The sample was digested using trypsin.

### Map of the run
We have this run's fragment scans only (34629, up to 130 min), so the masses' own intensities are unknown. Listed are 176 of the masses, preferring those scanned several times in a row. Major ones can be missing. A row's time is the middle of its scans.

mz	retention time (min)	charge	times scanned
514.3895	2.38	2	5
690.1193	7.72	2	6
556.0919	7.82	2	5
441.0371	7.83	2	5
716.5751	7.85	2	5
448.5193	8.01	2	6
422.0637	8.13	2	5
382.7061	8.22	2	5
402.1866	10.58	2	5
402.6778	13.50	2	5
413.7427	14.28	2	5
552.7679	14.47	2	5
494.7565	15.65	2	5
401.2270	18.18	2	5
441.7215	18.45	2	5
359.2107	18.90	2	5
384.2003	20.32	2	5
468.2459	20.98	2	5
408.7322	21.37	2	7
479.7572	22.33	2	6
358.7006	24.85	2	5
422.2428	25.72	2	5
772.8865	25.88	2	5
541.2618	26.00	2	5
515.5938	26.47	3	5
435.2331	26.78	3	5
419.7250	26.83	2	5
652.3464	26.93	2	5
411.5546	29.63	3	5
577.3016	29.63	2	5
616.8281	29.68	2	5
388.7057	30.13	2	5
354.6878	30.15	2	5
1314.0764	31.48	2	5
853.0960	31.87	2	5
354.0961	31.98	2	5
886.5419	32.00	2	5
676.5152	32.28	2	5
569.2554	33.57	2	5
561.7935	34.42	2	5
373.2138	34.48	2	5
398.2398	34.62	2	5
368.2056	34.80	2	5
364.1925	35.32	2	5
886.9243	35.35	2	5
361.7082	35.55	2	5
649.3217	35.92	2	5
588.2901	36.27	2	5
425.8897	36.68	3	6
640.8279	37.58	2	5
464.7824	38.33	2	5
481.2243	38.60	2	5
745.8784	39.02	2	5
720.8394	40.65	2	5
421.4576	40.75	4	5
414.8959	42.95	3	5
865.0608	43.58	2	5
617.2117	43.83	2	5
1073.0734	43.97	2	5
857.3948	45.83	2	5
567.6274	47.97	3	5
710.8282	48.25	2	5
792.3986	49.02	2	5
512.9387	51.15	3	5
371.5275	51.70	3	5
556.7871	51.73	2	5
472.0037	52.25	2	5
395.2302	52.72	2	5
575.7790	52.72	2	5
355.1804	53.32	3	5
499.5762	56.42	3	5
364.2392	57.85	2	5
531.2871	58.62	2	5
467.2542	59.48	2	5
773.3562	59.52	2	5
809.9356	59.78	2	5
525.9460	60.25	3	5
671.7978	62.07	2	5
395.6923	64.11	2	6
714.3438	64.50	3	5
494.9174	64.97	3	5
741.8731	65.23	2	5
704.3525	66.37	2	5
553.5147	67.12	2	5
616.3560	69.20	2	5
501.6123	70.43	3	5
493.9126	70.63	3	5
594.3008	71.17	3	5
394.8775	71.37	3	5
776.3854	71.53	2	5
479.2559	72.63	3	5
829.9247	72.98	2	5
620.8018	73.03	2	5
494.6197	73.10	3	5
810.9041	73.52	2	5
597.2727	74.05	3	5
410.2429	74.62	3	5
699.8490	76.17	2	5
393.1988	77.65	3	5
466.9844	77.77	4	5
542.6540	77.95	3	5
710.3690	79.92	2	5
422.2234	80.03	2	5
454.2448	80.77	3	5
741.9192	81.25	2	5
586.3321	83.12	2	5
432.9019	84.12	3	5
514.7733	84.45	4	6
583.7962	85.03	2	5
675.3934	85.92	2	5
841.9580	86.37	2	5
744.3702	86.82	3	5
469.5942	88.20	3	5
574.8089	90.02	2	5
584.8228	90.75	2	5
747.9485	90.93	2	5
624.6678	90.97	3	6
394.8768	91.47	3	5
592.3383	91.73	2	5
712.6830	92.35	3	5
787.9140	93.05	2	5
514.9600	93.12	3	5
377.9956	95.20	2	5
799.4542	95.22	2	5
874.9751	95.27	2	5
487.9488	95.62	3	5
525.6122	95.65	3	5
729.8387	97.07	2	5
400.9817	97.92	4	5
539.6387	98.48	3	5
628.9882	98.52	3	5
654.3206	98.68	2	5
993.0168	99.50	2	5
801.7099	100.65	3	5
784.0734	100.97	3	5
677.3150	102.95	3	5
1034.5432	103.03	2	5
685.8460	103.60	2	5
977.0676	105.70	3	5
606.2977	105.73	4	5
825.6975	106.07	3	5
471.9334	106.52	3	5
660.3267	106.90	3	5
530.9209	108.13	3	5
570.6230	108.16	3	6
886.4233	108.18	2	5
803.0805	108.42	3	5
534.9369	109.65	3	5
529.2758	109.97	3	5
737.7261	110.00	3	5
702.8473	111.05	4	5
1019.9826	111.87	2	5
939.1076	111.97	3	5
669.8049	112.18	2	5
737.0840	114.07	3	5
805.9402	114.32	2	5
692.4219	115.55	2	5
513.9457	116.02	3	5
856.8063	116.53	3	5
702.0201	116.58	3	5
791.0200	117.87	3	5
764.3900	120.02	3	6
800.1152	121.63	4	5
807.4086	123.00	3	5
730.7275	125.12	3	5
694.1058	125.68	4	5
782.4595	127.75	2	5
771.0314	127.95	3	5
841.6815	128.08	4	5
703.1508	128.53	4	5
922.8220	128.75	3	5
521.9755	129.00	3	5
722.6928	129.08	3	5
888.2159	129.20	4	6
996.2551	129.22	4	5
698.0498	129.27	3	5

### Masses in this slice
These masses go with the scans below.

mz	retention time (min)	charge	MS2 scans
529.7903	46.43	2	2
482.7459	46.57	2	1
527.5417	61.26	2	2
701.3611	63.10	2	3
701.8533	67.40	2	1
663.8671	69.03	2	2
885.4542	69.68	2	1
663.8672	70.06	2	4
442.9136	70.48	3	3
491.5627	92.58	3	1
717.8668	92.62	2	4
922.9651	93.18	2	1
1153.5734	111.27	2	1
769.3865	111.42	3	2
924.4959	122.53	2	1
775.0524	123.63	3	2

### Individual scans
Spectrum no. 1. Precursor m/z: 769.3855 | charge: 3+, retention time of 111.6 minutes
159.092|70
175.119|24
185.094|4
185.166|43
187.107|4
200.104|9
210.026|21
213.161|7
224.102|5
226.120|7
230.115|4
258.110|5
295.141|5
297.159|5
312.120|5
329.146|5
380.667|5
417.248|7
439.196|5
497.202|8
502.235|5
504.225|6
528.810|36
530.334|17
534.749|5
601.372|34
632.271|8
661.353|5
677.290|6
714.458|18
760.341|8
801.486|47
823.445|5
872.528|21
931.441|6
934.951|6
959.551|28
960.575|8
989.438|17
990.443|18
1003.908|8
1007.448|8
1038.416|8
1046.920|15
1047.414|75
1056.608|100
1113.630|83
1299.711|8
Peptide: QEAQGYTAGTWGPSASIALIER
How sure: 0.99
Lower-ranked matches: none
Fragment ions: [(175.119, "y(1)"), (417.248, "y(3)"), (530.334, "y(4)"), (601.372, "y(5)"), (714.458, "y(6)"), (801.486, "y(7)"), (872.528, "y(8)"), (959.551, "y(9)"), (1056.608, "y(10)"), (528.810, "y(10)++"), (1113.630, "y(11)"), (1299.711, "y(12)"), (258.110, "b(2)"), (329.146, "b(3)"), (677.290, "b(6)"), (1007.448, "b(10)"), (312.120, "b(3)-NH3"), (439.196, "b(4)-H2O"), (497.202, "b(5)-NH3"), (760.341, "b(7)-H2O"), (989.438, "b(10)-H2O"), (230.115, "a(2)"), (185.094, "PS internal"), (200.104, "AQ internal"), (159.092, "immonium W"), (990.443, "b(10)-H2O 13C")]

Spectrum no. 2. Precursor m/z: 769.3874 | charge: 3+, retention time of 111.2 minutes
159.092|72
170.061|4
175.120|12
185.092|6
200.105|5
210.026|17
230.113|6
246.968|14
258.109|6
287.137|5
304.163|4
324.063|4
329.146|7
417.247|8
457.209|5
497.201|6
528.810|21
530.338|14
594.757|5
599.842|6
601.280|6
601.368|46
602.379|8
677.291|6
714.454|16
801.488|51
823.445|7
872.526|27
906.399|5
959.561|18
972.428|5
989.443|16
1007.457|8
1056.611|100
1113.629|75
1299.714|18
The same precursor as scan 1 and at about the same time. Recurring here: scan 1's y(6), y(7), y(8), y(9), y(10), y(10)++, y(11) and y(12).
Peptide: QEAQGYTAGTWGPSASIALIER
How sure: 0.99
Lower-ranked matches: none
Fragment ions: [(175.120, "y(1)"), (304.163, "y(2)"), (417.247, "y(3)"), (530.338, "y(4)"), (601.368, "y(5)"), (714.454, "y(6)"), (801.488, "y(7)"), (872.526, "y(8)"), (959.561, "y(9)"), (1056.611, "y(10)"), (528.810, "y(10)++"), (1113.629, "y(11)"), (1299.714, "y(12)"), (258.109, "b(2)"), (329.146, "b(3)"), (457.209, "b(4)"), (677.291, "b(6)"), (906.399, "b(9)"), (1007.457, "b(10)"), (287.137, "y(2)-NH3"), (497.201, "b(5)-NH3"), (989.443, "b(10)-H2O"), (230.113, "a(2)"), (185.092, "PS internal"), (200.105, "AQ internal"), (159.092, "immonium W")]

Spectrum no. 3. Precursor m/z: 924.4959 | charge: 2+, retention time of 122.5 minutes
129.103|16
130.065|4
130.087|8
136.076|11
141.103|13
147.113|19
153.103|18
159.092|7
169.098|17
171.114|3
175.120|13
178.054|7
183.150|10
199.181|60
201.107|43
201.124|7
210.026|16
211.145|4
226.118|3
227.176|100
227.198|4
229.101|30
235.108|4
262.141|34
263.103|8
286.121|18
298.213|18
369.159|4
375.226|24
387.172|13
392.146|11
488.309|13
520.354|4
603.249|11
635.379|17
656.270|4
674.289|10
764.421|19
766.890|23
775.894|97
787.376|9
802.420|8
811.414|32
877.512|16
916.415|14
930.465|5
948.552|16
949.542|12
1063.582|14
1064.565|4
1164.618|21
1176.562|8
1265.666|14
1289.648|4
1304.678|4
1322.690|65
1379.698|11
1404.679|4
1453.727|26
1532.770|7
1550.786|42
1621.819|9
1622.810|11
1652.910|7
Peptide: ILAPMGTTDAIEFLIDK
How sure: 0.99
Lower-ranked matches: none
Fragment ions: [(147.113, "y(1)"), (262.141, "y(2)"), (375.226, "y(3)"), (488.309, "y(4)"), (635.379, "y(5)"), (764.421, "y(6)"), (877.512, "y(7)"), (948.552, "y(8)"), (1164.618, "y(10)"), (1265.666, "y(11)"), (1322.690, "y(12)"), (1453.727, "y(13)"), (1550.786, "y(14)"), (775.894, "y(14)++"), (1621.819, "y(15)"), (811.414, "y(15)++"), (227.176, "b(2)"), (298.213, "b(3)"), (129.103, "y(1)-H2O"), (130.087, "y(1)-NH3"), (1304.678, "y(12)-H2O"), (1532.770, "y(14)-H2O"), (766.890, "y(14)-H2O++"), (199.181, "a(2)"), (141.103, "AP-CO internal"), (169.098, "AP internal"), (201.107, "PM-CO internal"), (229.101, "PM internal"), (286.121, "PMG internal"), (387.172, "PMGT internal"), (603.249, "PMGTTD internal"), (1622.810, "y(15) 13C")]

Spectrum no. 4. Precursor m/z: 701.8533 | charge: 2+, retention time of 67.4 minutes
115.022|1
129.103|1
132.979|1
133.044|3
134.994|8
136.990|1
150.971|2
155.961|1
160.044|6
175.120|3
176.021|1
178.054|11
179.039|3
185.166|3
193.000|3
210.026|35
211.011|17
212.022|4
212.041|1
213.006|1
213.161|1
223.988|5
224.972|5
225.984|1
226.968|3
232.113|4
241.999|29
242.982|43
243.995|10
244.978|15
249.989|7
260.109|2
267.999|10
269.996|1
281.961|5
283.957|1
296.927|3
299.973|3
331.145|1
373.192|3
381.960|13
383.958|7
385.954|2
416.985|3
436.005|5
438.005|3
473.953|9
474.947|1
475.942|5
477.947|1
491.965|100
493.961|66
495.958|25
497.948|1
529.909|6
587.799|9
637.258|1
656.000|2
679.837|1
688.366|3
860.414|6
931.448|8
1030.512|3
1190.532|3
Peptide: IVC(cam)VAGN(deam)SIESPR
How sure: 0.60
Lower-ranked matches: none
Fragment ions: [(175.120, "y(1)"), (688.366, "y(6)"), (860.414, "y(8)"), (931.448, "y(9)"), (1030.512, "y(10)"), (213.161, "b(2)"), (373.192, "b(3)"), (185.166, "a(2)"), (133.044, "immonium C(cam)")]

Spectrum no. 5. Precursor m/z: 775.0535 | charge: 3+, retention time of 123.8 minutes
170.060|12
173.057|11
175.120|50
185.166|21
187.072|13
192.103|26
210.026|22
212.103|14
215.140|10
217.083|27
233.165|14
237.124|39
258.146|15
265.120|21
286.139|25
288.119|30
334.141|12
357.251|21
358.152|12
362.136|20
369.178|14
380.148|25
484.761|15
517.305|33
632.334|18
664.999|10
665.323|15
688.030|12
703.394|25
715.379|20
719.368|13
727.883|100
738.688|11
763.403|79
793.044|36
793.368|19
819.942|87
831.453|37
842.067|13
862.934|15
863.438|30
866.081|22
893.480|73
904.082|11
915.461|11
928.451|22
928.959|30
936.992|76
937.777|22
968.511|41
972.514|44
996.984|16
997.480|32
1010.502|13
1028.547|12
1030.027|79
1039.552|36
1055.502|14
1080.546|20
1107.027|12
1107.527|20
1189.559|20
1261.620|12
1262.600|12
Peptide: YTDASFLAPNLQAALDDWRR
How sure: 0.99
Lower-ranked matches: none
Fragment ions: [(175.120, "y(1)"), (517.305, "y(3)"), (632.334, "y(4)"), (727.883, "y(12)++"), (763.403, "y(13)++"), (819.942, "y(14)++"), (893.480, "y(15)++"), (936.992, "y(16)++"), (972.514, "y(17)++"), (1030.027, "y(18)++"), (1080.546, "y(19)++"), (265.120, "b(2)"), (380.148, "b(3)"), (719.368, "y(12)-NH3++"), (362.136, "b(3)-H2O"), (237.124, "a(2)"), (187.072, "DA internal"), (212.103, "PN internal"), (217.083, "TD internal"), (288.119, "TDA internal")]

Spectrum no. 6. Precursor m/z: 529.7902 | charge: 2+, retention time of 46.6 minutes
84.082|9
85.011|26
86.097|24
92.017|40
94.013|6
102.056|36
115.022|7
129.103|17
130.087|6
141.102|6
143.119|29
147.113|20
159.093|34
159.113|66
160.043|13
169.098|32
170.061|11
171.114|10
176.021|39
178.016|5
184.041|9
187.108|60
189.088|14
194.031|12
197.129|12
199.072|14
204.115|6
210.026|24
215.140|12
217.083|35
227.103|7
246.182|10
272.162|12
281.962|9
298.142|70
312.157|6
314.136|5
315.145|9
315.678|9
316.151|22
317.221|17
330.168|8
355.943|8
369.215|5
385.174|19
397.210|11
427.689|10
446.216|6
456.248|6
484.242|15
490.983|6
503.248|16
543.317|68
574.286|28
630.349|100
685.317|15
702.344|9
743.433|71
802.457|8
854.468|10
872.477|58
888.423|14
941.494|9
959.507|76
Peptide: VSEISPEAVK
How sure: 0.99
Lower-ranked matches: none
Fragment ions: [(147.113, "y(1)"), (246.182, "y(2)"), (317.221, "y(3)"), (543.317, "y(5)"), (272.162, "y(5)++"), (630.349, "y(6)"), (315.678, "y(6)++"), (743.433, "y(7)"), (872.477, "y(8)"), (959.507, "y(9)"), (187.108, "b(2)"), (316.151, "b(3)"), (129.103, "y(1)-H2O"), (130.087, "y(1)-NH3"), (854.468, "y(8)-H2O"), (941.494, "y(9)-H2O"), (169.098, "b(2)-H2O"), (298.142, "b(3)-H2O"), (159.113, "a(2)"), (189.088, "SE-CO internal"), (199.072, "SE-H2O internal"), (217.083, "SE internal"), (227.103, "PE internal"), (312.157, "SEI-H2O internal"), (314.136, "SPE internal"), (330.168, "SEI internal"), (385.174, "SPEA internal"), (397.210, "PEAV internal"), (84.082, "immonium K-NH3"), (86.097, "immonium L/I"), (102.056, "immonium E")]
Another precursor seems to contribute: AVWQAGPSDK/2 at m/z 529.77, with b(2) 171.114, y(5) 503.248, y(6) 574.286, y(7) 702.344, y(8) 888.423

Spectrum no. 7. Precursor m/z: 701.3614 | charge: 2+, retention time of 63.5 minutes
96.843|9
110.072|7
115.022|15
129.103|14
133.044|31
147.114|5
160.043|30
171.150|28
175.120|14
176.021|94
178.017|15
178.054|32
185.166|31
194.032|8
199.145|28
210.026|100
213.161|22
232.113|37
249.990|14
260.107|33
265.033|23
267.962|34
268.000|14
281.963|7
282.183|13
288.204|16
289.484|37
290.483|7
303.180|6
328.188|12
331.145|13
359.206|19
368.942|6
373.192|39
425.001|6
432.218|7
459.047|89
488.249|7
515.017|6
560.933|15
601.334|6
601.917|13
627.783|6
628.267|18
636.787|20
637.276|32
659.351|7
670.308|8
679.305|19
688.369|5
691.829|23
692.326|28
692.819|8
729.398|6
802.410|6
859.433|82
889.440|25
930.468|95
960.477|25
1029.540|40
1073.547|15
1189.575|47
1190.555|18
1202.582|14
Peptide: IVC(cam)VAGNSIESPR
How sure: 0.99
Lower-ranked matches: none
Fragment ions: [(175.120, "y(1)"), (359.206, "y(3)"), (488.249, "y(4)"), (601.334, "y(5)"), (688.369, "y(6)"), (802.410, "y(7)"), (859.433, "y(8)"), (930.468, "y(9)"), (1029.540, "y(10)"), (1189.575, "y(11)"), (213.161, "b(2)"), (373.192, "b(3)"), (185.166, "a(2)"), (331.145, "C(cam)VA internal"), (133.044, "immonium C(cam)")]

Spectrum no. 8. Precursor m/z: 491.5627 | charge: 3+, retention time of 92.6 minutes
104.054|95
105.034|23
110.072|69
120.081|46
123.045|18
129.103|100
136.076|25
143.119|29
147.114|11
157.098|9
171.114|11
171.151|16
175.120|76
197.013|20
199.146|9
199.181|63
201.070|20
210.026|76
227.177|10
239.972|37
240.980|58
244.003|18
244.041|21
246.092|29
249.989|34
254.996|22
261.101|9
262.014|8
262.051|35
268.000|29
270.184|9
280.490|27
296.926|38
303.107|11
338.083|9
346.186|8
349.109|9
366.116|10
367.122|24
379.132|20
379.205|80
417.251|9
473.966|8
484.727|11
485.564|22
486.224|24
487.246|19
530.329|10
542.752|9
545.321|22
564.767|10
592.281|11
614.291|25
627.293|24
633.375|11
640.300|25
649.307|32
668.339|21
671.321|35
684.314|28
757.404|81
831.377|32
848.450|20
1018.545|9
Peptide: MNVTSETAALLER with a calcium ion in place of two protons (+37.947 Da) (unlocalised)
How sure: 0.50
Lower-ranked matches: none
Fragment ions: [(175.120, "y(1)"), (417.251, "y(3)"), (530.329, "y(4)"), (564.767, "y(10)++"), (671.321, "y(12)++"), (246.092, "b(2)"), (485.564, "p-H2O+++"), (104.054, "immonium M")]

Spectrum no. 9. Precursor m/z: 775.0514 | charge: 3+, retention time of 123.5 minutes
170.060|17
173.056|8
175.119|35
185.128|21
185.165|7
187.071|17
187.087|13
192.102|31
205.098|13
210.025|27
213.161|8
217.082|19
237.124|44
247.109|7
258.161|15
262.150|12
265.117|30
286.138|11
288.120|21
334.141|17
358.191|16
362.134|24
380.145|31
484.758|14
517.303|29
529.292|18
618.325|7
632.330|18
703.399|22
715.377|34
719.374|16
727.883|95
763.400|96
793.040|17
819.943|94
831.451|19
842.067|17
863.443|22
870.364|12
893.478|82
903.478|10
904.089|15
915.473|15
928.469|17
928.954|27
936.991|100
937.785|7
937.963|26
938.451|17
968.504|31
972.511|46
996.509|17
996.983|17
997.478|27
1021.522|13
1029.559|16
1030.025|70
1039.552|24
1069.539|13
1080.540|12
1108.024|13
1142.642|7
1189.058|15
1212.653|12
Same precursor as scan 5 and at about the same time. Recurring here: scan 5's y(12)++, y(13)++, y(14)++, y(15)++, y(16)++, y(17)++, y(18)++ and y(19)++.
Peptide: YTDASFLAPNLQAALDDWRR
How sure: 0.99
Lower-ranked matches: none
Fragment ions: [(175.119, "y(1)"), (517.303, "y(3)"), (632.330, "y(4)"), (727.883, "y(12)++"), (763.400, "y(13)++"), (819.943, "y(14)++"), (893.478, "y(15)++"), (936.991, "y(16)++"), (972.511, "y(17)++"), (1030.025, "y(18)++"), (1080.540, "y(19)++"), (265.117, "b(2)"), (380.145, "b(3)"), (719.374, "y(12)-NH3++"), (928.469, "y(16)-NH3++"), (1021.522, "y(18)-NH3++"), (247.109, "b(2)-H2O"), (362.134, "b(3)-H2O"), (237.124, "a(2)"), (185.128, "LA internal"), (187.071, "DA internal"), (217.082, "TD internal"), (288.120, "TDA internal")]

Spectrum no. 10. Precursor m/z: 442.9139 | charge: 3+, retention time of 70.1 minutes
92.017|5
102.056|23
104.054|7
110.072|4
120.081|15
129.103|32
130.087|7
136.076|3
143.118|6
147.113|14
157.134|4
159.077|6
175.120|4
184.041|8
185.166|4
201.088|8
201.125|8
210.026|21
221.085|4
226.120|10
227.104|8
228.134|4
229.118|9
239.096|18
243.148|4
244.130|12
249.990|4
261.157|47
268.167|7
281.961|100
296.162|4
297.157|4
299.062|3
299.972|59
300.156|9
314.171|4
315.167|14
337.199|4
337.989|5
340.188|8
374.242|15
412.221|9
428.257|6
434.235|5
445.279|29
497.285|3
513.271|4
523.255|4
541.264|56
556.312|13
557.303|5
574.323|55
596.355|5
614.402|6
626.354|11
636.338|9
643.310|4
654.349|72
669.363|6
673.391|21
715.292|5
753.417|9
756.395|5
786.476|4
Peptide: KGEPELVEAINK
How sure: 0.99
Lower-ranked matches: none
Fragment ions: [(147.113, "y(1)"), (261.157, "y(2)"), (374.242, "y(3)"), (445.279, "y(4)"), (574.323, "y(5)"), (673.391, "y(6)"), (337.199, "y(6)++"), (786.476, "y(7)"), (315.167, "b(3)"), (412.221, "b(4)"), (541.264, "b(5)"), (654.349, "b(6)"), (753.417, "b(7)"), (129.103, "y(1)-H2O"), (130.087, "y(1)-NH3"), (243.148, "y(2)-H2O"), (244.130, "y(2)-NH3"), (428.257, "y(4)-NH3"), (556.312, "y(5)-H2O"), (297.157, "b(3)-H2O"), (523.255, "b(5)-H2O"), (636.338, "b(6)-H2O"), (513.271, "a(5)"), (626.354, "a(6)"), (201.088, "EA internal"), (201.125, "VE-CO internal"), (227.104, "EP internal"), (228.134, "IN internal"), (229.118, "VE internal"), (296.162, "EAI-H2O internal"), (300.156, "VEA internal"), (314.171, "EAI internal"), (340.188, "PEL internal"), (102.056, "immonium E")]

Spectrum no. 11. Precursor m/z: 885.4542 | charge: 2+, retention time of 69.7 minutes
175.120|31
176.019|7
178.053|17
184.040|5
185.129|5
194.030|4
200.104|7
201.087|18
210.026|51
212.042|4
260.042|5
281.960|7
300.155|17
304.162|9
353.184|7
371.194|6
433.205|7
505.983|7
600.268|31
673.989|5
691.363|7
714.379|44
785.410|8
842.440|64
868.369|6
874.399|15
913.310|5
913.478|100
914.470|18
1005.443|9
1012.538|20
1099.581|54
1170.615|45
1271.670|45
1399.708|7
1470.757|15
Peptide: EAVAQTASVAGAPAIEER
How sure: 0.99
Lower-ranked matches: none
Fragment ions: [(175.120, "y(1)"), (304.162, "y(2)"), (433.205, "y(3)"), (714.379, "y(6)"), (785.410, "y(7)"), (842.440, "y(8)"), (913.478, "y(9)"), (1012.538, "y(10)"), (1099.581, "y(11)"), (1170.615, "y(12)"), (1271.670, "y(13)"), (1399.708, "y(14)"), (1470.757, "y(15)"), (201.087, "b(2)"), (300.155, "b(3)"), (371.194, "b(4)"), (691.363, "y(14)-H2O++"), (353.184, "b(4)-H2O"), (185.129, "AI internal"), (200.104, "AQ internal")]

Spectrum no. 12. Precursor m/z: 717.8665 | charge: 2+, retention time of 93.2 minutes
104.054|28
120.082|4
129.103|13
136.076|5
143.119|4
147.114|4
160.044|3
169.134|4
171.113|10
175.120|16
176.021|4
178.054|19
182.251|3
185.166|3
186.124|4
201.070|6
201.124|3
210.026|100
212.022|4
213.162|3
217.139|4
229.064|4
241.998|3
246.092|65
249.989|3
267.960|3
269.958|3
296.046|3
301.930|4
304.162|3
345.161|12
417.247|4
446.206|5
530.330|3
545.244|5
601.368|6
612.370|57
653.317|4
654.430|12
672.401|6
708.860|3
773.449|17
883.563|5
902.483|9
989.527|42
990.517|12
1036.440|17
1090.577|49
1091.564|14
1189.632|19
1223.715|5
Peptide: MNVTSETAALLER
How sure: 0.99
Lower-ranked matches: none
Fragment ions: [(175.120, "y(1)"), (304.162, "y(2)"), (417.247, "y(3)"), (530.330, "y(4)"), (601.368, "y(5)"), (672.401, "y(6)"), (773.449, "y(7)"), (902.483, "y(8)"), (989.527, "y(9)"), (1090.577, "y(10)"), (1189.632, "y(11)"), (246.092, "b(2)"), (345.161, "b(3)"), (446.206, "b(4)"), (229.064, "b(2)-NH3"), (708.860, "p-H2O++"), (201.124, "VT internal"), (104.054, "immonium M")]

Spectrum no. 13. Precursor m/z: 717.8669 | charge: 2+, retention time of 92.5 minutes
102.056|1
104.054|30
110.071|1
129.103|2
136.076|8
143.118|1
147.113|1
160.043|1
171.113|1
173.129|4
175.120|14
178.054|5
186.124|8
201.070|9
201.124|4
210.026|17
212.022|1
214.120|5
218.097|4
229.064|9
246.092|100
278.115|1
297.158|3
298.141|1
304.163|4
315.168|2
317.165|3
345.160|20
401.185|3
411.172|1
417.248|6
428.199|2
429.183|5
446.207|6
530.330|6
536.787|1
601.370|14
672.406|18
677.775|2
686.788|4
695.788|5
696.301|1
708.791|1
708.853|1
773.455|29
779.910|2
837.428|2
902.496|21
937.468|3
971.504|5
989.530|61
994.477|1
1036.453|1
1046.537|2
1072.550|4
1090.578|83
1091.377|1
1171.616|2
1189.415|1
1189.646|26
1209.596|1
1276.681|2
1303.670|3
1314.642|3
Same precursor as scan 12. The peaks in common include scan 12's y(4), y(5), y(6), y(7), y(8), y(9), y(10) and y(11).
Peptide: MNVTSETAALLER
How sure: 0.99
Lower-ranked matches: none
Fragment ions: [(175.120, "y(1)"), (304.163, "y(2)"), (417.248, "y(3)"), (530.330, "y(4)"), (601.370, "y(5)"), (672.406, "y(6)"), (773.455, "y(7)"), (902.496, "y(8)"), (989.530, "y(9)"), (1090.578, "y(10)"), (1189.646, "y(11)"), (246.092, "b(2)"), (345.160, "b(3)"), (446.207, "b(4)"), (536.787, "y(10)-H2O++"), (229.064, "b(2)-NH3"), (428.199, "b(4)-H2O"), (429.183, "b(4)-NH3"), (218.097, "a(2)"), (317.165, "a(3)"), (173.129, "VT-CO internal"), (186.124, "NV-CO internal"), (201.124, "VT internal"), (214.120, "NV internal"), (297.158, "NVT-H2O internal"), (315.168, "NVT internal"), (102.056, "immonium E"), (104.054, "immonium M")]

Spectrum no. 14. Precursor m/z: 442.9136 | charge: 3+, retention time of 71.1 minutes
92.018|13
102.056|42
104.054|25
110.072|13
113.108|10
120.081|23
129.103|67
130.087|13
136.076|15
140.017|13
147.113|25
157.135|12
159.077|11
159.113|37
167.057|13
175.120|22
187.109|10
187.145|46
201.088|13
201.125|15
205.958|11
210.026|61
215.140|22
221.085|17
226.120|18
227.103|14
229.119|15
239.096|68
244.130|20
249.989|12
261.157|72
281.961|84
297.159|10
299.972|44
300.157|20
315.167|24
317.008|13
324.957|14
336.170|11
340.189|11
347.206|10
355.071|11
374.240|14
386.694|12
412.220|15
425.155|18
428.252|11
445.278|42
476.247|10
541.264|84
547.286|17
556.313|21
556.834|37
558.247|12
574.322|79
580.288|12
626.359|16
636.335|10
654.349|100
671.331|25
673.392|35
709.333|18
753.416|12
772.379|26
Same precursor as scan 10. The peaks in common include scan 10's b(6), b(7), y(1), y(2), y(3), y(4), y(5) and y(6).
Peptide: KGEPELVEAINK
How sure: 0.99
Lower-ranked matches: none
Fragment ions: [(147.113, "y(1)"), (261.157, "y(2)"), (374.240, "y(3)"), (445.278, "y(4)"), (574.322, "y(5)"), (673.392, "y(6)"), (315.167, "b(3)"), (412.220, "b(4)"), (541.264, "b(5)"), (654.349, "b(6)"), (753.416, "b(7)"), (129.103, "y(1)-H2O"), (130.087, "y(1)-NH3"), (244.130, "y(2)-NH3"), (428.252, "y(4)-NH3"), (556.313, "y(5)-H2O"), (297.159, "b(3)-H2O"), (636.335, "b(6)-H2O"), (300.157, "VEA internal"), (340.189, "PEL internal"), (102.056, "immonium E")]

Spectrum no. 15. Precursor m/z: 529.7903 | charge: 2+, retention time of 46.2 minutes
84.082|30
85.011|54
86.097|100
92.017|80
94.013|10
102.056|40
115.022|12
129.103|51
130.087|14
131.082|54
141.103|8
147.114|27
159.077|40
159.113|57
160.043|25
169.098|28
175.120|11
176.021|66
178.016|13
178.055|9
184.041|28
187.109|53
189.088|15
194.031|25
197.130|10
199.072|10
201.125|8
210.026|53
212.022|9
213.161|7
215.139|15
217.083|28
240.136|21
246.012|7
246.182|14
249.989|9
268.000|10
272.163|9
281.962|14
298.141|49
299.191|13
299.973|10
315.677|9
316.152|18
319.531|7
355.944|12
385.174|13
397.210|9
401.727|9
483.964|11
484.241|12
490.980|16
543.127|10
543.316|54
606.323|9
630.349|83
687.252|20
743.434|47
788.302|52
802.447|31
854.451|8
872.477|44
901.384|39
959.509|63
The same precursor as scan 6 and at about the same time. Shared peaks include scan 6's y(2), y(5), y(5)++, y(6), y(6)++, y(7), y(8) and y(9).
Peptide: VSEISPEAVK
How sure: 0.99
Lower-ranked matches: none
Fragment ions: [(147.114, "y(1)"), (246.182, "y(2)"), (543.316, "y(5)"), (272.163, "y(5)++"), (630.349, "y(6)"), (315.677, "y(6)++"), (743.434, "y(7)"), (872.477, "y(8)"), (959.509, "y(9)"), (187.109, "b(2)"), (316.152, "b(3)"), (129.103, "y(1)-H2O"), (130.087, "y(1)-NH3"), (169.098, "b(2)-H2O"), (298.141, "b(3)-H2O"), (159.113, "a(2)"), (385.174, "SPEA internal"), (397.210, "PEAV internal"), (84.082, "immonium K-NH3"), (86.097, "immonium L/I"), (102.056, "immonium E")]

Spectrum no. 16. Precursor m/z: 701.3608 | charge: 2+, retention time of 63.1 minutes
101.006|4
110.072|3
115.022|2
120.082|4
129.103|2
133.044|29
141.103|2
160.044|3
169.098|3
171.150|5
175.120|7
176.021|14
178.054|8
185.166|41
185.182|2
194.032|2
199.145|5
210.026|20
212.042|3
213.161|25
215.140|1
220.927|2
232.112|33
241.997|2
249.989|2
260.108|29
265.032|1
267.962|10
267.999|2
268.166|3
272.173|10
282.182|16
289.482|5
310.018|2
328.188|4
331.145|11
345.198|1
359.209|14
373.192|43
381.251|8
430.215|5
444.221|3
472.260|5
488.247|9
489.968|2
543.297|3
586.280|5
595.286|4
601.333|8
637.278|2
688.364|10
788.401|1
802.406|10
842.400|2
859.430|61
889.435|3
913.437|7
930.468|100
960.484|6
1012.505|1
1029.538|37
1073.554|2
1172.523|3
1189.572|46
Same precursor as scan 7 and at about the same time. Shared peaks include scan 7's y(4), y(5), y(6), y(7), y(8), y(9), y(10) and y(11).
Peptide: IVC(cam)VAGNSIESPR
How sure: 0.99
Lower-ranked matches: none
Fragment ions: [(175.120, "y(1)"), (272.173, "y(2)"), (359.209, "y(3)"), (488.247, "y(4)"), (601.333, "y(5)"), (688.364, "y(6)"), (802.406, "y(7)"), (859.430, "y(8)"), (430.215, "y(8)++"), (930.468, "y(9)"), (1029.538, "y(10)"), (1189.572, "y(11)"), (595.286, "y(11)++"), (213.161, "b(2)"), (373.192, "b(3)"), (472.260, "b(4)"), (543.297, "b(5)"), (842.400, "y(8)-NH3"), (913.437, "y(9)-NH3"), (1012.505, "y(10)-NH3"), (586.280, "y(11)-H2O++"), (185.166, "a(2)"), (345.198, "a(3)"), (232.112, "VC(cam)-CO internal"), (260.108, "VC(cam) internal"), (331.145, "C(cam)VA internal"), (133.044, "immonium C(cam)")]

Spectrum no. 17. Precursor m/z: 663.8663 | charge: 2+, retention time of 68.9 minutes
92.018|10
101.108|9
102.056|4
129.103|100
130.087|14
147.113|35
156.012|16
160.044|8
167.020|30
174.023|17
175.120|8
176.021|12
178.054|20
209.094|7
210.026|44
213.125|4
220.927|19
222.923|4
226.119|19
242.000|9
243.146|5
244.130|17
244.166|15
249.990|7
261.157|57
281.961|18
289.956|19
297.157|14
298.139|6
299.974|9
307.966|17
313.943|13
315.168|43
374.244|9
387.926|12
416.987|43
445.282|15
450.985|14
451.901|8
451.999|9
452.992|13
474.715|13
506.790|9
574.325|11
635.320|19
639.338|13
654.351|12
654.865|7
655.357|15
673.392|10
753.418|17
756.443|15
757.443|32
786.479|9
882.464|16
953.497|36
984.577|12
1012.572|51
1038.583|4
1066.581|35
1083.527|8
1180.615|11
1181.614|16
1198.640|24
Same neutral mass as scan 14, at another charge, but 2 min earlier. The peaks in common include that scan's b(6), b(7), y(1), y(2), y(3), y(4), y(5) and y(6).
Peptide: KGEPELVEAINK
How sure: 0.99
Lower-ranked matches: none
Fragment ions: [(147.113, "y(1)"), (261.157, "y(2)"), (374.244, "y(3)"), (445.282, "y(4)"), (574.325, "y(5)"), (673.392, "y(6)"), (786.479, "y(7)"), (1012.572, "y(9)"), (506.790, "y(9)++"), (1198.640, "y(11)"), (315.168, "b(3)"), (654.351, "b(6)"), (753.418, "b(7)"), (882.464, "b(8)"), (953.497, "b(9)"), (1066.581, "b(10)"), (1180.615, "b(11)"), (129.103, "y(1)-H2O"), (130.087, "y(1)-NH3"), (243.146, "y(2)-H2O"), (244.130, "y(2)-NH3"), (1181.614, "y(11)-NH3"), (297.157, "b(3)-H2O"), (298.139, "b(3)-NH3"), (101.108, "a(1)"), (1038.583, "a(10)"), (654.865, "p-H2O++"), (655.357, "p-NH3++"), (639.338, "PELVEA internal"), (102.056, "immonium E")]

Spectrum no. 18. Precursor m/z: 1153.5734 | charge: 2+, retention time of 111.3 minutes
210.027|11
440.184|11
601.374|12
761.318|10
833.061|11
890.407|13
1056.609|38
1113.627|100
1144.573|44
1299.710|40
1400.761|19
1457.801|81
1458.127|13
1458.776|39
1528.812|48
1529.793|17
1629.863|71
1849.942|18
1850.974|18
Same neutral mass as scan 1, in a different charge state and at about the same time. Recurring here: scan 1's y(5), y(10), y(11) and y(12).
Peptide: QEAQGYTAGTWGPSASIALIER
How sure: 0.90
Lower-ranked matches: none
Fragment ions: [(601.374, "y(5)"), (1056.609, "y(10)"), (1113.627, "y(11)"), (1299.710, "y(12)"), (1400.761, "y(13)"), (1457.801, "y(14)"), (1528.812, "y(15)"), (1629.863, "y(16)"), (1849.942, "y(18)"), (440.184, "b(4)-NH3"), (761.318, "b(7)-NH3"), (1144.573, "p-H2O++")]

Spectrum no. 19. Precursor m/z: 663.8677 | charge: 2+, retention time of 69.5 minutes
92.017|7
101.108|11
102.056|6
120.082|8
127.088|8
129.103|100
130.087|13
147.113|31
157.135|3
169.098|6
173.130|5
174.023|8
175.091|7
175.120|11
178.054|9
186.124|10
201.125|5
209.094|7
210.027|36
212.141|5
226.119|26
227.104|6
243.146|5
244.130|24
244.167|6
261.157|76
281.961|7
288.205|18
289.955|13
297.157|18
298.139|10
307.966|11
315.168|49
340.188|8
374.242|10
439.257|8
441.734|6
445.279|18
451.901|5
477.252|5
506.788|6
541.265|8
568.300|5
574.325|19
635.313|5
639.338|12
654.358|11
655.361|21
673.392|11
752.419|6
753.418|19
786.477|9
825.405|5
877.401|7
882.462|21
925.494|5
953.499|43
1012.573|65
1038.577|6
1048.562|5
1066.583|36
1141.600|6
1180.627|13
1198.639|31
Same neutral mass as scan 10, at another charge. Recurring here: scan 10's b(7), y(1), y(2), y(3), y(4), y(5), y(6) and y(7).
Peptide: KGEPELVEAINK
How sure: 0.99
Lower-ranked matches: none
Fragment ions: [(147.113, "y(1)"), (261.157, "y(2)"), (374.242, "y(3)"), (445.279, "y(4)"), (574.325, "y(5)"), (673.392, "y(6)"), (786.477, "y(7)"), (1012.573, "y(9)"), (506.788, "y(9)++"), (1198.639, "y(11)"), (186.124, "b(2)"), (315.168, "b(3)"), (541.265, "b(5)"), (753.418, "b(7)"), (882.462, "b(8)"), (441.734, "b(8)++"), (953.499, "b(9)"), (477.252, "b(9)++"), (1066.583, "b(10)"), (1180.627, "b(11)"), (129.103, "y(1)-H2O"), (130.087, "y(1)-NH3"), (243.146, "y(2)-H2O"), (244.130, "y(2)-NH3"), (169.098, "b(2)-NH3"), (297.157, "b(3)-H2O"), (298.139, "b(3)-NH3"), (101.108, "a(1)"), (655.361, "p-NH3++"), (209.094, "EP-H2O internal"), (227.104, "EP internal"), (340.188, "PEL internal"), (439.257, "PELV internal"), (568.300, "PELVE internal"), (639.338, "PELVEA internal"), (102.056, "immonium E")]

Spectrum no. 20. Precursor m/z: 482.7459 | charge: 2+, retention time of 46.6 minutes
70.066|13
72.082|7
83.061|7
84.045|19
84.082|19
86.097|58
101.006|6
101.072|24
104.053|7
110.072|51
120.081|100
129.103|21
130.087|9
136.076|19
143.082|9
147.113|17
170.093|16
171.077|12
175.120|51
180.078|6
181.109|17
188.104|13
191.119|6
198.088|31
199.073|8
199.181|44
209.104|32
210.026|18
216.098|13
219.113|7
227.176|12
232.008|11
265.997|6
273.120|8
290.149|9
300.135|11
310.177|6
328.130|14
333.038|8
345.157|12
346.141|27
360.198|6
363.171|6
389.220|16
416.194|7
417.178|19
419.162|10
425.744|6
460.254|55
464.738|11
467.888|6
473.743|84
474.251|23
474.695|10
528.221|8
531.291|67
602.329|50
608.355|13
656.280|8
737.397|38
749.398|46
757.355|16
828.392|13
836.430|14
Peptide: QSFAAAVDR
How sure: 0.99
Lower-ranked matches: none
Fragment ions: [(175.120, "y(1)"), (290.149, "y(2)"), (389.220, "y(3)"), (460.254, "y(4)"), (531.291, "y(5)"), (602.329, "y(6)"), (749.398, "y(7)"), (836.430, "y(8)"), (216.098, "b(2)"), (363.171, "b(3)"), (273.120, "y(2)-NH3"), (198.088, "b(2)-H2O"), (199.073, "b(2)-NH3"), (345.157, "b(3)-H2O"), (346.141, "b(3)-NH3"), (416.194, "b(4)-H2O"), (417.178, "b(4)-NH3"), (101.072, "a(1)"), (188.104, "a(2)"), (473.743, "p-H2O++"), (143.082, "AA internal"), (191.119, "FA-CO internal"), (219.113, "FA internal"), (72.082, "immonium V"), (84.045, "immonium Q-NH3"), (120.081, "immonium F")]
Another precursor seems to contribute: HAFGDQYK/2 at m/z 483.23, with y(1) 147.113, b(2) 209.104, y(2) 310.177, b(5) 528.221, b(6) 656.280, y(6) 757.355, y(7) 828.392

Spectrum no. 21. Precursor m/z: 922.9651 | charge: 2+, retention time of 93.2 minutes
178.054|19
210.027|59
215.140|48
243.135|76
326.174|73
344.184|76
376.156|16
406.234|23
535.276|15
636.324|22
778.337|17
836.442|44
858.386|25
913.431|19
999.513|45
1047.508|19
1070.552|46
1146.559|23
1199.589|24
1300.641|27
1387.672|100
Peptide: IETLSTEAYSLTEGTTK isolated at M+1
How sure: 0.90
Lower-ranked matches: none
Fragment ions: [(406.234, "y(4)"), (535.276, "y(5)"), (636.324, "y(6)"), (836.442, "y(8)"), (999.513, "y(9)"), (1070.552, "y(10)"), (1199.589, "y(11)"), (1300.641, "y(12)"), (1387.672, "y(13)"), (243.135, "b(2)"), (344.184, "b(3)"), (326.174, "b(3)-H2O"), (215.140, "a(2)")]

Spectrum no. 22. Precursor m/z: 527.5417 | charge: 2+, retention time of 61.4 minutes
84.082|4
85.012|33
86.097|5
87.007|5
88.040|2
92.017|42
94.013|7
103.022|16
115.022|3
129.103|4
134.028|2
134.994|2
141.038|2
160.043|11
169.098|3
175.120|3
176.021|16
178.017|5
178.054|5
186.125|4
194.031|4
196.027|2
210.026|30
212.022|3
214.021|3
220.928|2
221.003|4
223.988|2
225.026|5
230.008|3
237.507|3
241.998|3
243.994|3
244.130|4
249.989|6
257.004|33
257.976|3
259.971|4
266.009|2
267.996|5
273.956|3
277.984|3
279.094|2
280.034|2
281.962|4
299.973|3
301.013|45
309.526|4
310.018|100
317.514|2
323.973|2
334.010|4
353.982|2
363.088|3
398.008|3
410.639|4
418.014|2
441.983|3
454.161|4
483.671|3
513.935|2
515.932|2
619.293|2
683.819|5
Peptide: no peptide assigned

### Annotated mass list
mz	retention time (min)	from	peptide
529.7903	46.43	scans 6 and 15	VSEISPEAVK
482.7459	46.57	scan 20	QSFAAAVDR
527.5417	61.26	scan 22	not assigned
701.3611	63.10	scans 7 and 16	IVC(cam)VAGNSIESPR
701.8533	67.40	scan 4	IVC(cam)VAGN(deam)SIESPR (uncertain)
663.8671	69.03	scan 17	KGEPELVEAINK
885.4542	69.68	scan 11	EAVAQTASVAGAPAIEER
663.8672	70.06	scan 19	KGEPELVEAINK
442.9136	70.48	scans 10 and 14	KGEPELVEAINK
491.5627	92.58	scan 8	MNVTSETAALLER with a calcium ion in place of two protons (+37.947 Da); the site is not settled (only a guess)
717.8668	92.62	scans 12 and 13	MNVTSETAALLER
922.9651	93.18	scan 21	IETLSTEAYSLTEGTTK isolated at M+1
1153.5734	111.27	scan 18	QEAQGYTAGTWGPSASIALIER
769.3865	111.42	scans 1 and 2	QEAQGYTAGTWGPSASIALIER
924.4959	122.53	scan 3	ILAPMGTTDAIEFLIDK
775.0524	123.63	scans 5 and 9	YTDASFLAPNLQAALDDWRR